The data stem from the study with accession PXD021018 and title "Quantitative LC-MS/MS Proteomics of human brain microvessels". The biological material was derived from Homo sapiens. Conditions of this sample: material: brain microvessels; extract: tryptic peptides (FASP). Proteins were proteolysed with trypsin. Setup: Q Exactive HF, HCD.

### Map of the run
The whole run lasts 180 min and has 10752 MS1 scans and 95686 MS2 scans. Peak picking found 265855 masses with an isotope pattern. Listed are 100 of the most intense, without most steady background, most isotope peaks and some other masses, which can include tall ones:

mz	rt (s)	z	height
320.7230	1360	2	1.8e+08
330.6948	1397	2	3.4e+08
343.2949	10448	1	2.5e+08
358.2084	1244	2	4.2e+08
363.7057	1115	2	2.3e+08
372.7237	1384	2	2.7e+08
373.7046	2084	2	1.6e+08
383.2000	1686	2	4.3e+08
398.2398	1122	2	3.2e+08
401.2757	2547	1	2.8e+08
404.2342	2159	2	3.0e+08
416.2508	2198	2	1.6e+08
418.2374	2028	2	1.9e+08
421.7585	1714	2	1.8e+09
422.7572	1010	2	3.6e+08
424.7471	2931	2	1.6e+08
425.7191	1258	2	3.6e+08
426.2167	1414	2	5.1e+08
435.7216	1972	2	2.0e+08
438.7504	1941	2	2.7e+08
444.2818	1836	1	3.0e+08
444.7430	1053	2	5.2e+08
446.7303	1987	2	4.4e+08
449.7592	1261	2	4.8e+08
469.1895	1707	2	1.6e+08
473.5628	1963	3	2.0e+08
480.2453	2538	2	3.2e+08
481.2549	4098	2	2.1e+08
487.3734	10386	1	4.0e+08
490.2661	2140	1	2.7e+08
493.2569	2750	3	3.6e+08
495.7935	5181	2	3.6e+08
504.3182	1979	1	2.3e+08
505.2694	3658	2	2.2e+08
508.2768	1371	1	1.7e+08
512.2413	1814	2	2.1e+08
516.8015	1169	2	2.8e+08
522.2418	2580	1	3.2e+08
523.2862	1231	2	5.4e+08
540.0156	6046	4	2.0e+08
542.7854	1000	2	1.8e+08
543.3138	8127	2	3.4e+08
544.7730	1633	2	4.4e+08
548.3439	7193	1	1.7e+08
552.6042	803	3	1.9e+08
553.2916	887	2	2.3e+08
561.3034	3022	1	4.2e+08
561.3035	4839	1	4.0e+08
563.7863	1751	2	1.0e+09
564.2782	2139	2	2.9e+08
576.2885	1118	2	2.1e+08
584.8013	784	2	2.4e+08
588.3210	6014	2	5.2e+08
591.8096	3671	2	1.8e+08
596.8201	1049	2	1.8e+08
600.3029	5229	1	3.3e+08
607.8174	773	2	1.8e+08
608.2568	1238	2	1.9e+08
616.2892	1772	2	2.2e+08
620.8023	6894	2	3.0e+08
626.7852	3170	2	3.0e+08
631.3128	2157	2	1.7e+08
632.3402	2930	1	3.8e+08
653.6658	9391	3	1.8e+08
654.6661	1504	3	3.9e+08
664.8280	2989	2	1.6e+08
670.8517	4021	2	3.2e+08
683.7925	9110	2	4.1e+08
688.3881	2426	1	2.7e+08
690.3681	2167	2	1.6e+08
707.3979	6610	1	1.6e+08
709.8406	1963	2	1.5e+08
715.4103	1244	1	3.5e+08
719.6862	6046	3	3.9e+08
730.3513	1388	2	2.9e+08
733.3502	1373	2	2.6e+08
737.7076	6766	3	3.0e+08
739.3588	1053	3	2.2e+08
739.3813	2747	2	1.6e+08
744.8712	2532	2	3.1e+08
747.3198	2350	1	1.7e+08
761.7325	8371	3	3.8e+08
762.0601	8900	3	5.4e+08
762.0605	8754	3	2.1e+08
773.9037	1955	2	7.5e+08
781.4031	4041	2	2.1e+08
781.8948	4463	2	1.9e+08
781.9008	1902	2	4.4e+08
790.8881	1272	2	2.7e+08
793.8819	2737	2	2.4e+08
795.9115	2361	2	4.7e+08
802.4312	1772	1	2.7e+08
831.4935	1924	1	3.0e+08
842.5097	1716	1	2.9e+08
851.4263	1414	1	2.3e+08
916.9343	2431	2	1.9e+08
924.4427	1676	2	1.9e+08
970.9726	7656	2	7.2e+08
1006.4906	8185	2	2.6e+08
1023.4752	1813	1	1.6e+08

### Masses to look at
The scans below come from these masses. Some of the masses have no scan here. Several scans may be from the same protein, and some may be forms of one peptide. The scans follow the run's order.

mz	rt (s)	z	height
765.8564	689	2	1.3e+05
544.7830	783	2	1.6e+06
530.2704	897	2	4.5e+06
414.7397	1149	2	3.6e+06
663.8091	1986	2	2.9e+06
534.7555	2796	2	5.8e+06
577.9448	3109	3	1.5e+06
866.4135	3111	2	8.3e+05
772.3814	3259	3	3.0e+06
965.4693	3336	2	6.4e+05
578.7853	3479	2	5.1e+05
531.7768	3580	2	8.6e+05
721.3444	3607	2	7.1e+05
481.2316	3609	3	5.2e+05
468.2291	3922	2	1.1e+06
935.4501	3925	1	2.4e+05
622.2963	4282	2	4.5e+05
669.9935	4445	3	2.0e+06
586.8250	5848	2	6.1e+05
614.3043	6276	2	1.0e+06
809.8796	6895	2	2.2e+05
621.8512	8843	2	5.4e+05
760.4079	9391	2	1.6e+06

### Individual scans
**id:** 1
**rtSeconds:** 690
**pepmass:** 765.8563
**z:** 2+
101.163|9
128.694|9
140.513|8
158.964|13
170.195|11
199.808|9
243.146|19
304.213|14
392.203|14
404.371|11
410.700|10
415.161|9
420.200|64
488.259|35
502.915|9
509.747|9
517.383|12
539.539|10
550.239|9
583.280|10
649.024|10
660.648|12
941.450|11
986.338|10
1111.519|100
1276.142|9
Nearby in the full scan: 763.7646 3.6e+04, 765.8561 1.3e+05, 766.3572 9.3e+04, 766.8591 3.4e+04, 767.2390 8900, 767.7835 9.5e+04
Labelled peaks: y5 at 488.259; y10 at 941.450; y12 at 1111.519; b5 at 420.200; a5 at 392.203
Best candidate: GPAGHP[Oxidation]GPP[Oxidation]GADGAQGR (0.35)

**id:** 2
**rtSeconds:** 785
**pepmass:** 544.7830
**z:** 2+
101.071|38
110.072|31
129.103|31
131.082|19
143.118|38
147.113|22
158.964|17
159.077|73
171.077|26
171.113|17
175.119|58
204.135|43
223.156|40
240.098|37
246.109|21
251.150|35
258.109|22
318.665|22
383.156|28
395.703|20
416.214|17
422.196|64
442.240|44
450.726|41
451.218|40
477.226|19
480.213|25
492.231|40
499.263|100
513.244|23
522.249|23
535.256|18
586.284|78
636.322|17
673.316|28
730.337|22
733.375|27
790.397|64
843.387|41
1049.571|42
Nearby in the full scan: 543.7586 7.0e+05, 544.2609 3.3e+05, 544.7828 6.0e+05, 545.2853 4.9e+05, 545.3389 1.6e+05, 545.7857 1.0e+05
Labelled peaks: y1 at 175.119; y4 at 442.240; y5 at 499.263; y6 at 636.322; y6 2+ at 318.665; y7 at 733.375; y8 at 790.397; y8 2+ at 395.703; b2 at 171.113; y9-NH3 2+ at 451.218; a2 at 143.118; immonium Q at 101.071; immonium H at 110.072
Best candidate: GLQGPHGPP[Oxidation]GR (0.70)

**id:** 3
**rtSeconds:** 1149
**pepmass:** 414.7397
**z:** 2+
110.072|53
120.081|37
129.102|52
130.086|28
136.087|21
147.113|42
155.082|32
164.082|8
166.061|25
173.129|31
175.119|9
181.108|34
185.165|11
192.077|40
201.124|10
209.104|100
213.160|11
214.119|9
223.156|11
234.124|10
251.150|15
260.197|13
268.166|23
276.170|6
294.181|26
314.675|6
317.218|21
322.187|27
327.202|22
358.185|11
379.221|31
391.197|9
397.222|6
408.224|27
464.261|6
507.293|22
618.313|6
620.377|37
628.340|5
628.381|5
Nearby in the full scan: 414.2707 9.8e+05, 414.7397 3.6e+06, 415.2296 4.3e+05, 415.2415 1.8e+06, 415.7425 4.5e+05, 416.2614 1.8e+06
Labelled peaks: y1 at 147.113; y2 at 294.181; y3 at 408.224; y4 at 507.293; y5 at 620.377; y6 2+ at 379.221; b2 at 209.104; b3 at 322.187; y1-H2O at 129.102; y1-NH3 at 130.086; y2-H2O at 276.170; y3-NH3 at 391.197; a2 at 181.108; internal LV-CO at 185.165; internal LV at 213.160; internal VN at 214.119; internal HL-CO at 223.156; internal HL at 251.150; internal LVN at 327.202; internal HLVN at 464.261; immonium H at 110.072; immonium F at 120.081
Best candidate: AHLVNFK (0.70)

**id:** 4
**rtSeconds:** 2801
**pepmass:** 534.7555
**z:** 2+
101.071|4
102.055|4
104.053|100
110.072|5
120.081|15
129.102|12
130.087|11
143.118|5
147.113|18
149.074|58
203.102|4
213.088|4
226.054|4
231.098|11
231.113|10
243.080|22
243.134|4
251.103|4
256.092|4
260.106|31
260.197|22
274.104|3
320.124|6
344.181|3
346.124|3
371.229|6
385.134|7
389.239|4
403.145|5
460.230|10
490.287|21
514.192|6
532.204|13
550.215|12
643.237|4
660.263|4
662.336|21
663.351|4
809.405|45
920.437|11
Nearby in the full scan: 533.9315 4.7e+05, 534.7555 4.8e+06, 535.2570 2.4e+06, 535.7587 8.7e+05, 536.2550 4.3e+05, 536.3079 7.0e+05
Labelled peaks: y1 at 147.113; y2 at 260.197; y3 at 389.239; y4 at 490.287; y6 at 662.336; y7 at 809.405; b2 at 260.106; y1-H2O at 129.102; y1-NH3 at 130.087; y3-H2O at 371.229; y8-NH3 at 920.437; y8-H2O 2+ at 460.230; b2-NH3 at 243.080; internal TE-CO at 203.102; internal TE-H2O at 213.088; internal TE at 231.098; internal EI at 243.134; internal GDT-H2O at 256.092; internal GDT at 274.104; internal FGD at 320.124; internal TEI at 344.181; internal DTE at 346.124; internal GDTE at 403.145; immonium Q at 101.071; immonium E at 102.055; immonium M at 104.053; immonium F at 120.081
Best candidate: MQFGDTEIK (0.99)

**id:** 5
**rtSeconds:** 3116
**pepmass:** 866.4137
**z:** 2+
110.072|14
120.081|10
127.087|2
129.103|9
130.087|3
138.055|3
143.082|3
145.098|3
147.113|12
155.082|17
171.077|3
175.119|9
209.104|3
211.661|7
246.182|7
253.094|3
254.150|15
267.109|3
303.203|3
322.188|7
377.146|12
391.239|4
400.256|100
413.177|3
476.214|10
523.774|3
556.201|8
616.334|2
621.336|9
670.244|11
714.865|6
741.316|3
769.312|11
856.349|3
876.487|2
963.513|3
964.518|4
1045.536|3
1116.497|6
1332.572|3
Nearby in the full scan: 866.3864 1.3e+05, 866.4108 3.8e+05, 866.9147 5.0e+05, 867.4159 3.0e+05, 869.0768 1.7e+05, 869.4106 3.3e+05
Labelled peaks: y1 at 147.113; y2 at 246.182; y3 at 303.203; y4 at 400.256; y6 at 616.334; y8 at 876.487; y9 at 963.513; y13 2+ at 714.865; b5 at 556.201; b6 at 670.244; b7 at 769.312; b8 at 856.349; b10 at 1116.497; b12 at 1332.572; y1-H2O at 129.103; y1-NH3 at 130.087; a7 at 741.316; internal PG-CO at 127.087; internal PG at 155.082; internal HD at 253.094; internal PGV at 254.150; internal EH at 267.109; immonium H at 110.072; immonium F at 120.081; y9 iso1 at 964.518
Best candidate: SSEHDNVSFITDPGVK (0.99)

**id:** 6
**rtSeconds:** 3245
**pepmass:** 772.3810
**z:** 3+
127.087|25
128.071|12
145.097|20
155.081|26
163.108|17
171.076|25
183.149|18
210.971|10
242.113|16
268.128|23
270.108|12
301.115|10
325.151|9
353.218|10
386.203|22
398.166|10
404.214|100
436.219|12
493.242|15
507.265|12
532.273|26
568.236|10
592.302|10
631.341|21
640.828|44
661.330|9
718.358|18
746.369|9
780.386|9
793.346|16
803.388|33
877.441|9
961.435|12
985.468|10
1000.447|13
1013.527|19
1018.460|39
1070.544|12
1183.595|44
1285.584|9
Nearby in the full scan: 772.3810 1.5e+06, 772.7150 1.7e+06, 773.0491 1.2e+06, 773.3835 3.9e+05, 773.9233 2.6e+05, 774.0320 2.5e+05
Labelled peaks: y4 at 404.214; y7 at 746.369; y10 at 1013.527; y10 2+ at 507.265; b2 at 155.081; b3 at 268.128; b4 at 325.151; y4-H2O at 386.203; b14-NH3 at 1285.584; a2 at 127.087
Best candidate: GPP[Oxidation]GP[Oxidation]P[Oxidation]GPP[Oxidation]GEQGLPGLEGREGAK (0.15); alternatively GPP[Oxidation]GPP[Oxidation]GP[Oxidation]P[Oxidation]GEQGLPGLEGREGAK (0.15)
Localization is not certain.

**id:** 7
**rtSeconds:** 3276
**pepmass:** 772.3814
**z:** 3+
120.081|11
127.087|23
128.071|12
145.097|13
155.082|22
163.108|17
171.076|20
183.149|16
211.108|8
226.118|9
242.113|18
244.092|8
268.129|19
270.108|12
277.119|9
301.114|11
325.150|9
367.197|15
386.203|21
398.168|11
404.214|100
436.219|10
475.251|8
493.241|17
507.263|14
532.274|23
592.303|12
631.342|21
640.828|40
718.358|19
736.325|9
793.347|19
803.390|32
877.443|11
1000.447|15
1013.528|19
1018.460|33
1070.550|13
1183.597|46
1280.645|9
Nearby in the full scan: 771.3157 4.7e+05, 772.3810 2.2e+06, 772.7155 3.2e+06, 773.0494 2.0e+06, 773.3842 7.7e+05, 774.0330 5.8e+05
Labelled peaks: none made
Best candidate: unknown

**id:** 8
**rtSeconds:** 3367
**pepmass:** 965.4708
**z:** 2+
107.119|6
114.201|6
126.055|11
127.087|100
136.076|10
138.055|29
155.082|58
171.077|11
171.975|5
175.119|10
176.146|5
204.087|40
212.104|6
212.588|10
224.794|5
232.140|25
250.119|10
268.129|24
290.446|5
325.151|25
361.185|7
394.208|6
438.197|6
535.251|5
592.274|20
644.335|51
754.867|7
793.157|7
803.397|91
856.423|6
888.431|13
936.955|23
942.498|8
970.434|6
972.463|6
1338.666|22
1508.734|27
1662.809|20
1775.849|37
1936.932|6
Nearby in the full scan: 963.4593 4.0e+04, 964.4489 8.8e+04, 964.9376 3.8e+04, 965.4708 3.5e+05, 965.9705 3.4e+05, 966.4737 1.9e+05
Labelled peaks: y1 at 175.119; y2 at 232.140; y3 at 361.185; y6 at 644.335; y9 at 942.498; y13 at 1338.666; y15 at 1508.734; y15 2+ at 754.867; y16 2+ at 803.397; y17 at 1662.809; y18 at 1775.849; y18 2+ at 888.431; y19 2+ at 936.955; b2 at 155.082; b3 at 268.129; b4 at 325.151; b6 at 535.251; b7 at 592.274; b3-H2O at 250.119; b11-H2O at 970.434; a2 at 127.087; internal P[Oxidation]G at 171.077; internal P[Oxidation]GPP[Oxidation]G at 438.197
Best candidate: GPP[Oxidation]GPP[Oxidation]GPP[Oxidation]GEQGLP[Oxidation]GLEGR (0.70)

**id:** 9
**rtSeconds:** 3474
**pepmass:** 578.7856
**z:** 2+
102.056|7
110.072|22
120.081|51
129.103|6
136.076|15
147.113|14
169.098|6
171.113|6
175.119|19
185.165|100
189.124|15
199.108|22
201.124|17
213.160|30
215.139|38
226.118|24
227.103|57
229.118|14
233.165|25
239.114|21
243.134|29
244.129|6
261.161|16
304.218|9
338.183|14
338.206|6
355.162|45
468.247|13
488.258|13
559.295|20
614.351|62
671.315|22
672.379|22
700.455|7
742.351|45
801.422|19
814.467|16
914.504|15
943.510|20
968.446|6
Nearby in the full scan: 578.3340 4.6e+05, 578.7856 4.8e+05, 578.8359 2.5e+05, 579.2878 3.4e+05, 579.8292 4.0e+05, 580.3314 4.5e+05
Labelled peaks: y2 at 189.124; b2 at 239.114; b3 at 338.183; b6 at 671.315; b7 at 742.351; b9 at 968.446; y2-H2O at 171.113; y5-H2O at 468.247; immonium E at 102.056; immonium H at 110.072; immonium F at 120.081
Best candidate: THVADFAPEVA (0.99)

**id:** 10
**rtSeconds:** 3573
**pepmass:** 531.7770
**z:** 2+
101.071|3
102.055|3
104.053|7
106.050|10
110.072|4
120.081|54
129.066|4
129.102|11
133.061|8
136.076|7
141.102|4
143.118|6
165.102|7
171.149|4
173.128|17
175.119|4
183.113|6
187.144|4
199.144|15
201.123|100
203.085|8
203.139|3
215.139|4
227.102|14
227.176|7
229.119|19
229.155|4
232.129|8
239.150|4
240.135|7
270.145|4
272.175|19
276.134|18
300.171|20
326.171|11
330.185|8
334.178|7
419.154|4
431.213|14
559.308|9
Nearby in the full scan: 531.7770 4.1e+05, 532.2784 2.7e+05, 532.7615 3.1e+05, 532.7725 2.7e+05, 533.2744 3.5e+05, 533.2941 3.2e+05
Labelled peaks: y1 at 106.050; y4 at 431.213; y5 at 559.308; b2 at 229.119; a2 at 201.123; internal PE at 227.102; internal FQ at 276.134; internal PEV at 326.171; immonium Q at 101.071; immonium E at 102.055; immonium F at 120.081
Best candidate: DLFQKPEVS (0.60)

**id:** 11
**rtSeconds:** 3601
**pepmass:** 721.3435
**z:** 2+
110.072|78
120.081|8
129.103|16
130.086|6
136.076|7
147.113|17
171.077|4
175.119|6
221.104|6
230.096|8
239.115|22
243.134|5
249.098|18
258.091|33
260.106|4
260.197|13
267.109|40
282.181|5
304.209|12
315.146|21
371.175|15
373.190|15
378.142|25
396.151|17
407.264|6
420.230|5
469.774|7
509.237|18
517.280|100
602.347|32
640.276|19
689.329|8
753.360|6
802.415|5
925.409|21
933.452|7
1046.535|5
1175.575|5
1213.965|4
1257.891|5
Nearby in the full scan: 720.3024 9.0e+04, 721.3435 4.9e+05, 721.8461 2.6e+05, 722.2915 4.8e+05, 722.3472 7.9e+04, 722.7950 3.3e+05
Labelled peaks: y1 at 147.113; y2 at 260.197; y3 at 420.230; y4 at 517.280; y6 at 689.329; y7 at 802.415; y8 at 933.452; y9 at 1046.535; y10 at 1175.575; b2 at 267.109; b3 at 396.151; b4 at 509.237; b5 at 640.276; b6 at 753.360; b8 at 925.409; y1-H2O at 129.103; y1-NH3 at 130.086; b2-H2O at 249.098; b3-H2O at 378.142; a2 at 239.115; internal PC[Carbamidomethyl]-CO at 230.096; internal EL at 243.134; internal PC[Carbamidomethyl] at 258.091; internal PC[Carbamidomethyl]L at 371.175; immonium H at 110.072
Best candidate: HEELMLGDPC[Carbamidomethyl]LK (0.99)

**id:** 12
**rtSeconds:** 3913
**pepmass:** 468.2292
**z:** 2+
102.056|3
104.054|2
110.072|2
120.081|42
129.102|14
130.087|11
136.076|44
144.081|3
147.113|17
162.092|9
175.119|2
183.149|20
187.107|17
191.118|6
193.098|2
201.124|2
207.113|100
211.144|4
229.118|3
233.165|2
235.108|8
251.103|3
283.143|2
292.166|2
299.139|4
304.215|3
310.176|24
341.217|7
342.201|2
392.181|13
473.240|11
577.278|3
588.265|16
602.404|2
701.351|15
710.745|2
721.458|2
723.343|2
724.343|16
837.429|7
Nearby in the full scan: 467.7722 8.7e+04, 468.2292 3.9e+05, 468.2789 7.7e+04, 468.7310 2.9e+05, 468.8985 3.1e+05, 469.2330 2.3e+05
Labelled peaks: y1 at 147.113; y2 at 310.176; y3 at 473.240; y4 at 588.265; y5 at 701.351; b2 at 235.108; y1-H2O at 129.102; y1-NH3 at 130.087; y2-H2O at 292.166; a2 at 207.113; internal ID-CO at 201.124; internal ID at 229.118; internal IDY at 392.181; immonium F at 120.081; immonium Y at 136.076
Best candidate: SFIDYYK (0.99)

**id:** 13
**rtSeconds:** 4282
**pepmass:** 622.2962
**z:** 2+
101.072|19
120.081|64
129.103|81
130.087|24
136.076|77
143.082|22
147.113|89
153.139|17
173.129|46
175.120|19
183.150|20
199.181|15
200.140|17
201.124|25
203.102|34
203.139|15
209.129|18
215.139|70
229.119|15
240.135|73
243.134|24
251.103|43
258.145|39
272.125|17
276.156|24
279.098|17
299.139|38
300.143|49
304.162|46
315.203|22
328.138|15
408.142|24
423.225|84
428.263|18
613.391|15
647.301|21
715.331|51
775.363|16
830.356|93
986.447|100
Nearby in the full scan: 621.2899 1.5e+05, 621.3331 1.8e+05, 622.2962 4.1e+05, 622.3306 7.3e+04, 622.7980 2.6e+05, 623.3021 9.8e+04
Labelled peaks: y1 at 147.113; y2 at 276.156; y3 at 423.225; y5 at 715.331; y6 at 830.356; y8 at 986.447; b3 at 258.145; y1-H2O at 129.103; y1-NH3 at 130.087; b3-H2O at 240.135; internal SL-CO at 173.129; internal SL at 201.124; internal DY-CO at 251.103; internal GVD at 272.125; internal DY at 279.098; internal DYE at 408.142; immonium F at 120.081; immonium Y at 136.076
Best candidate: GSLGVDYEFEK (0.99)

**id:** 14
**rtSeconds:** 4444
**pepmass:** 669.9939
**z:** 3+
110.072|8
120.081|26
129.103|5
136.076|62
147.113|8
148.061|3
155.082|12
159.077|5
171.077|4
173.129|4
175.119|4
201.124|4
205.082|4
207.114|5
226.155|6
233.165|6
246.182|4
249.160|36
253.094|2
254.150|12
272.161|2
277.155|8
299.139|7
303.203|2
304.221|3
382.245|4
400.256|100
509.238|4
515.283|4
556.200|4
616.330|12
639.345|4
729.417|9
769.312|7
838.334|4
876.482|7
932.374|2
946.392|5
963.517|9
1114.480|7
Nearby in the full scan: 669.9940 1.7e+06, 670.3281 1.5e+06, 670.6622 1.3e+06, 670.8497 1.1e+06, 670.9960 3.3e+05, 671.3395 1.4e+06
Relative to scan 5, the neutral mass is about 276.15 Da heavier. The peaks in common include scan 5's y1, y2, y3, y4, y6, y8 and y9. Moved by the same mass: that scan's b6 to 946.392 (b8 here).
Labelled peaks: y1 at 147.113; y2 at 246.182; y3 at 303.203; y4 at 400.256; y5 at 515.283; y6 at 616.330; y7 at 729.417; y8 at 876.482; y9 at 963.517; b2 at 277.155; b8 at 946.392; y1-H2O at 129.103; y4-H2O at 382.245; b10-H2O at 1114.480; a2 at 249.160; internal PG at 155.082; internal HD at 253.094; internal PGV at 254.150; immonium H at 110.072; immonium F at 120.081; immonium Y at 136.076
Best candidate: IYSSEHDNVSFITDPGVK (0.99)

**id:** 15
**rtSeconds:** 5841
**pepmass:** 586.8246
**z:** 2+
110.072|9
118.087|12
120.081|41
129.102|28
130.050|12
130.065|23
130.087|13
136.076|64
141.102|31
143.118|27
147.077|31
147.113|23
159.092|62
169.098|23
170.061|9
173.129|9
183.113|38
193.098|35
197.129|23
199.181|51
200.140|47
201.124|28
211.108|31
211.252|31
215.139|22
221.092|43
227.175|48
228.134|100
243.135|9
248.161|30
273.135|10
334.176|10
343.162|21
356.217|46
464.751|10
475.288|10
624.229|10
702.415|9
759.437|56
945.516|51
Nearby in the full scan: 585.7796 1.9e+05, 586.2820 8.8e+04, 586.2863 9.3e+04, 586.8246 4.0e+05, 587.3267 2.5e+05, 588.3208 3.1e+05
Labelled peaks: y1 at 147.113; y2 at 248.161; y4 at 475.288; y6 at 702.415; y7 at 759.437; y8 at 945.516; b2 at 228.134; y1-H2O at 129.102; y1-NH3 at 130.087; y8-NH3 2+ at 464.751; b2-NH3 at 211.108; a2 at 200.140; immonium W at 159.092
Best candidate: INWGNLNITK (0.99)

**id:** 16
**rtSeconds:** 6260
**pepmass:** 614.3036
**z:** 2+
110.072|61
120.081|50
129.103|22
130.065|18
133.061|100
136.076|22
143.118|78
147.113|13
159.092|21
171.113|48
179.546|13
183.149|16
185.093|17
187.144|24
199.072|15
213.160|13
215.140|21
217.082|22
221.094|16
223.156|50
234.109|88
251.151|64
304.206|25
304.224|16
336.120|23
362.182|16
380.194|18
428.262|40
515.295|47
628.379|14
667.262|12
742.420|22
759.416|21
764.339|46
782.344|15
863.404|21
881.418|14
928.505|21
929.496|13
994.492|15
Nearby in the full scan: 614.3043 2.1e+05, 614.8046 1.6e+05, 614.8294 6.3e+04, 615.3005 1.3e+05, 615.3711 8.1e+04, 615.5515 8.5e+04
Labelled peaks: y1 at 133.061; y2 at 234.109; b2 at 251.151; b3 at 380.194; b6 at 782.344; b7 at 881.418; b8 at 994.492; y2-NH3 at 217.082; b3-H2O at 362.182; b6-H2O at 764.339; b7-H2O at 863.404; a2 at 223.156; internal LT-CO at 187.144; internal VL at 213.160; internal LT at 215.140; immonium H at 110.072; immonium W at 159.092
Best candidate: HIEWESVLTN (0.99)

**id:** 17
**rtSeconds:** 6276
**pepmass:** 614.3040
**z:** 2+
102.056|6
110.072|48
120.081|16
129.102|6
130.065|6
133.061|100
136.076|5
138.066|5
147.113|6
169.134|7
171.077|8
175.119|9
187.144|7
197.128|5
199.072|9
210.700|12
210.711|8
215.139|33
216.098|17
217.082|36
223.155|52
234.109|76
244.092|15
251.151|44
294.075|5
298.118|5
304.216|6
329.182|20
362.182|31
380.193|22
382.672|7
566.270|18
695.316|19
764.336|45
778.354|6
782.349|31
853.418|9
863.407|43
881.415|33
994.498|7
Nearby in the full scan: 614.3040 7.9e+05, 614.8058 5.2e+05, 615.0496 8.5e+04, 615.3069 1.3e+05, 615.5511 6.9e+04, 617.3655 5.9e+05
The same precursor as scan 16 and at about the same time. Recurring here: that scan's b2, b3, b6, b7, b8, y1 and y2.
Labelled peaks: y1 at 133.061; y2 at 234.109; b2 at 251.151; b3 at 380.193; b4 at 566.270; b5 at 695.316; b6 at 782.349; b7 at 881.415; b8 at 994.498; y2-H2O at 216.098; y2-NH3 at 217.082; y3-H2O at 329.182; b3-H2O at 362.182; b6-H2O at 764.336; b6-H2O 2+ at 382.672; b7-H2O at 863.407; a2 at 223.155; a7 at 853.418; internal LT-CO at 187.144; internal LT-H2O at 197.128; internal LT at 215.139; immonium E at 102.056; immonium H at 110.072
Best candidate: HIEWESVLTN (0.99)

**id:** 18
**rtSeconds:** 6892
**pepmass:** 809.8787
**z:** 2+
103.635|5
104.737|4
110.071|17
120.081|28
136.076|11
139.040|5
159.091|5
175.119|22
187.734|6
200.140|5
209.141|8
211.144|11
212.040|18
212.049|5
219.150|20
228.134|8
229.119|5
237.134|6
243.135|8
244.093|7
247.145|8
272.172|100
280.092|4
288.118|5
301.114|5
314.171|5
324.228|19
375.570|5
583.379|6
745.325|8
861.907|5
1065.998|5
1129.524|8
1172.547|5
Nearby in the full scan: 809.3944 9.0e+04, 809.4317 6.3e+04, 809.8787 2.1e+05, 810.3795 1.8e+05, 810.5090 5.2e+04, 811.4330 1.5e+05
Labelled peaks: y1 at 175.119; y2 at 272.172; y6 at 745.325; y10 at 1129.524; b2 at 247.145; a2 at 219.150; internal NE at 244.093; internal NEG at 301.114; immonium F at 120.081; immonium W at 159.091
Best candidate: FVNEGLVDGWDDPR (0.85)

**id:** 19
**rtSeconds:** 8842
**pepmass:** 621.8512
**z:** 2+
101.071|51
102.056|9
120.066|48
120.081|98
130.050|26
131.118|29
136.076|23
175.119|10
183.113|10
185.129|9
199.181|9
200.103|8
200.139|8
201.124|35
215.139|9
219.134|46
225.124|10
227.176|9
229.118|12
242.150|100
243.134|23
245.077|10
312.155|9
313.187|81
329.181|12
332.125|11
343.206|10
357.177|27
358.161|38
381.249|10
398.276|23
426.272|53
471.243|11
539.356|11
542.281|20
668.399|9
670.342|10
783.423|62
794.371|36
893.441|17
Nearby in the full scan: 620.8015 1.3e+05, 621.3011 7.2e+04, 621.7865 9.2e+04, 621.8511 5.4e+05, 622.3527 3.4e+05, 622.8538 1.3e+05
Labelled peaks: y1 at 120.066; y2 at 219.134; b2 at 242.150; b3 at 313.187; b4 at 426.272; b5 at 539.356; b6 at 668.399; b7 at 783.423; y1-H2O at 102.056; y2-H2O at 201.124; y3-H2O at 329.181; b2-NH3 at 225.124; a4 at 398.276; internal AI at 185.129; internal IL-CO at 199.181; internal QA at 200.103; internal LE-CO at 215.139; internal IL at 227.176; internal DI at 229.118; internal LE at 243.134; internal ED at 245.077; internal DIQ at 357.177; internal LED at 358.161; internal ILED at 471.243; immonium Q at 101.071
Best candidate: LQAILEDIQVT (0.99)

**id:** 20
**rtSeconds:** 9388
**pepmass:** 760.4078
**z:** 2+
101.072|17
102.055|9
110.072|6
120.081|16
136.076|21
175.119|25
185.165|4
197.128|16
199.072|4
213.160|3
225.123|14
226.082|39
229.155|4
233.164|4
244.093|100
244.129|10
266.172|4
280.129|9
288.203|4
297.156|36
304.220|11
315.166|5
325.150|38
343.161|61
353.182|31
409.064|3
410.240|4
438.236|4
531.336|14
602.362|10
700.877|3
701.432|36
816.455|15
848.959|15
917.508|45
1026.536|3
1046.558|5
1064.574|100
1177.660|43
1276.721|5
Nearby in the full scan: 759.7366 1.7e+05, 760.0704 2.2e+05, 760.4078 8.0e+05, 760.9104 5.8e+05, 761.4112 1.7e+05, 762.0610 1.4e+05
Labelled peaks: y1 at 175.119; y2 at 288.203; y5 at 602.362; y6 at 701.432; y7 at 816.455; y8 at 917.508; y9 at 1064.574; y10 at 1177.660; y11 at 1276.721; b2 at 244.093; b3 at 343.161; y9-H2O at 1046.558; b2-H2O at 226.082; b3-H2O at 325.150; b4-H2O at 438.236; a1 at 102.055; a3 at 315.166; internal VI-CO at 185.165; internal VI at 213.160; immonium F at 120.081
Best candidate: ENVIFTDVNSILR (0.99)

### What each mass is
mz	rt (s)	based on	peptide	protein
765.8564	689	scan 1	GPAGHP[Oxidation]GPP[Oxidation]GADGAQGR (only a guess)	COL5A3, if the peptide is right
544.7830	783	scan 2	GLQGPHGPP[Oxidation]GR (uncertain)	COL5A3, if the peptide is right
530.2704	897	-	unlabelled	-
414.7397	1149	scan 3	AHLVNFK (uncertain)	-
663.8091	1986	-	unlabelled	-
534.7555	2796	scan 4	MQFGDTEIK	HSPA12A (or a close relative)
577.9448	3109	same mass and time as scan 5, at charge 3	SSEHDNVSFITDPGVK	HSPA12A
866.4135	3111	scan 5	SSEHDNVSFITDPGVK	HSPA12A
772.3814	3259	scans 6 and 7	GPP[Oxidation]GP[Oxidation]P[Oxidation]GPP[Oxidation]GEQGLPGLEGREGAK (only a guess)	COL5A3, if the peptide is right
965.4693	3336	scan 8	GPP[Oxidation]GPP[Oxidation]GPP[Oxidation]GEQGLP[Oxidation]GLEGR (uncertain)	COL5A3, if the peptide is right
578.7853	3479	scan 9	THVADFAPEVA	EPRS1
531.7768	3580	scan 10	DLFQKPEVS (uncertain)	HSPA12A, if the peptide is right
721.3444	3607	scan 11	HEELMLGDPC[Carbamidomethyl]LK	EPRS1
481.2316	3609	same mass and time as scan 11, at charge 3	HEELMLGDPC[Carbamidomethyl]LK	EPRS1
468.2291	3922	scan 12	SFIDYYK	HSPA12A
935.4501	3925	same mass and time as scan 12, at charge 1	SFIDYYK	HSPA12A
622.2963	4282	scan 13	GSLGVDYEFEK	HSPA12A
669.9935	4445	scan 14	IYSSEHDNVSFITDPGVK	HSPA12A
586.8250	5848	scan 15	INWGNLNITK	EPRS1
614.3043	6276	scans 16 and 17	HIEWESVLTN	CTNND1
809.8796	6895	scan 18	FVNEGLVDGWDDPR	EPRS1
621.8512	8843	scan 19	LQAILEDIQVT	EPRS1
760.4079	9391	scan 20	ENVIFTDVNSILR	EPRS1

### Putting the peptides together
- Scans 4, 5, 12, 13 and 14: 5 peptides of Heat shock 70 kDa protein 12A (HSPA12A, O43301). These scans cover residues 347-357, 408-414, 602-619 and 646-654 of its 675 residues. 1 of the peptides could also come from a close relative. Scan 10 may belong here too.
- Scans 9, 11, 15, 18, 19 and 20: 6 peptides of Bifunctional glutamate/proline--tRNA ligase (EPRS1, P07814). These scans cover residues 44-56, 441-454, 569-578, 651-662, 1092-1102 and 1401-1411 of its 1512 residues.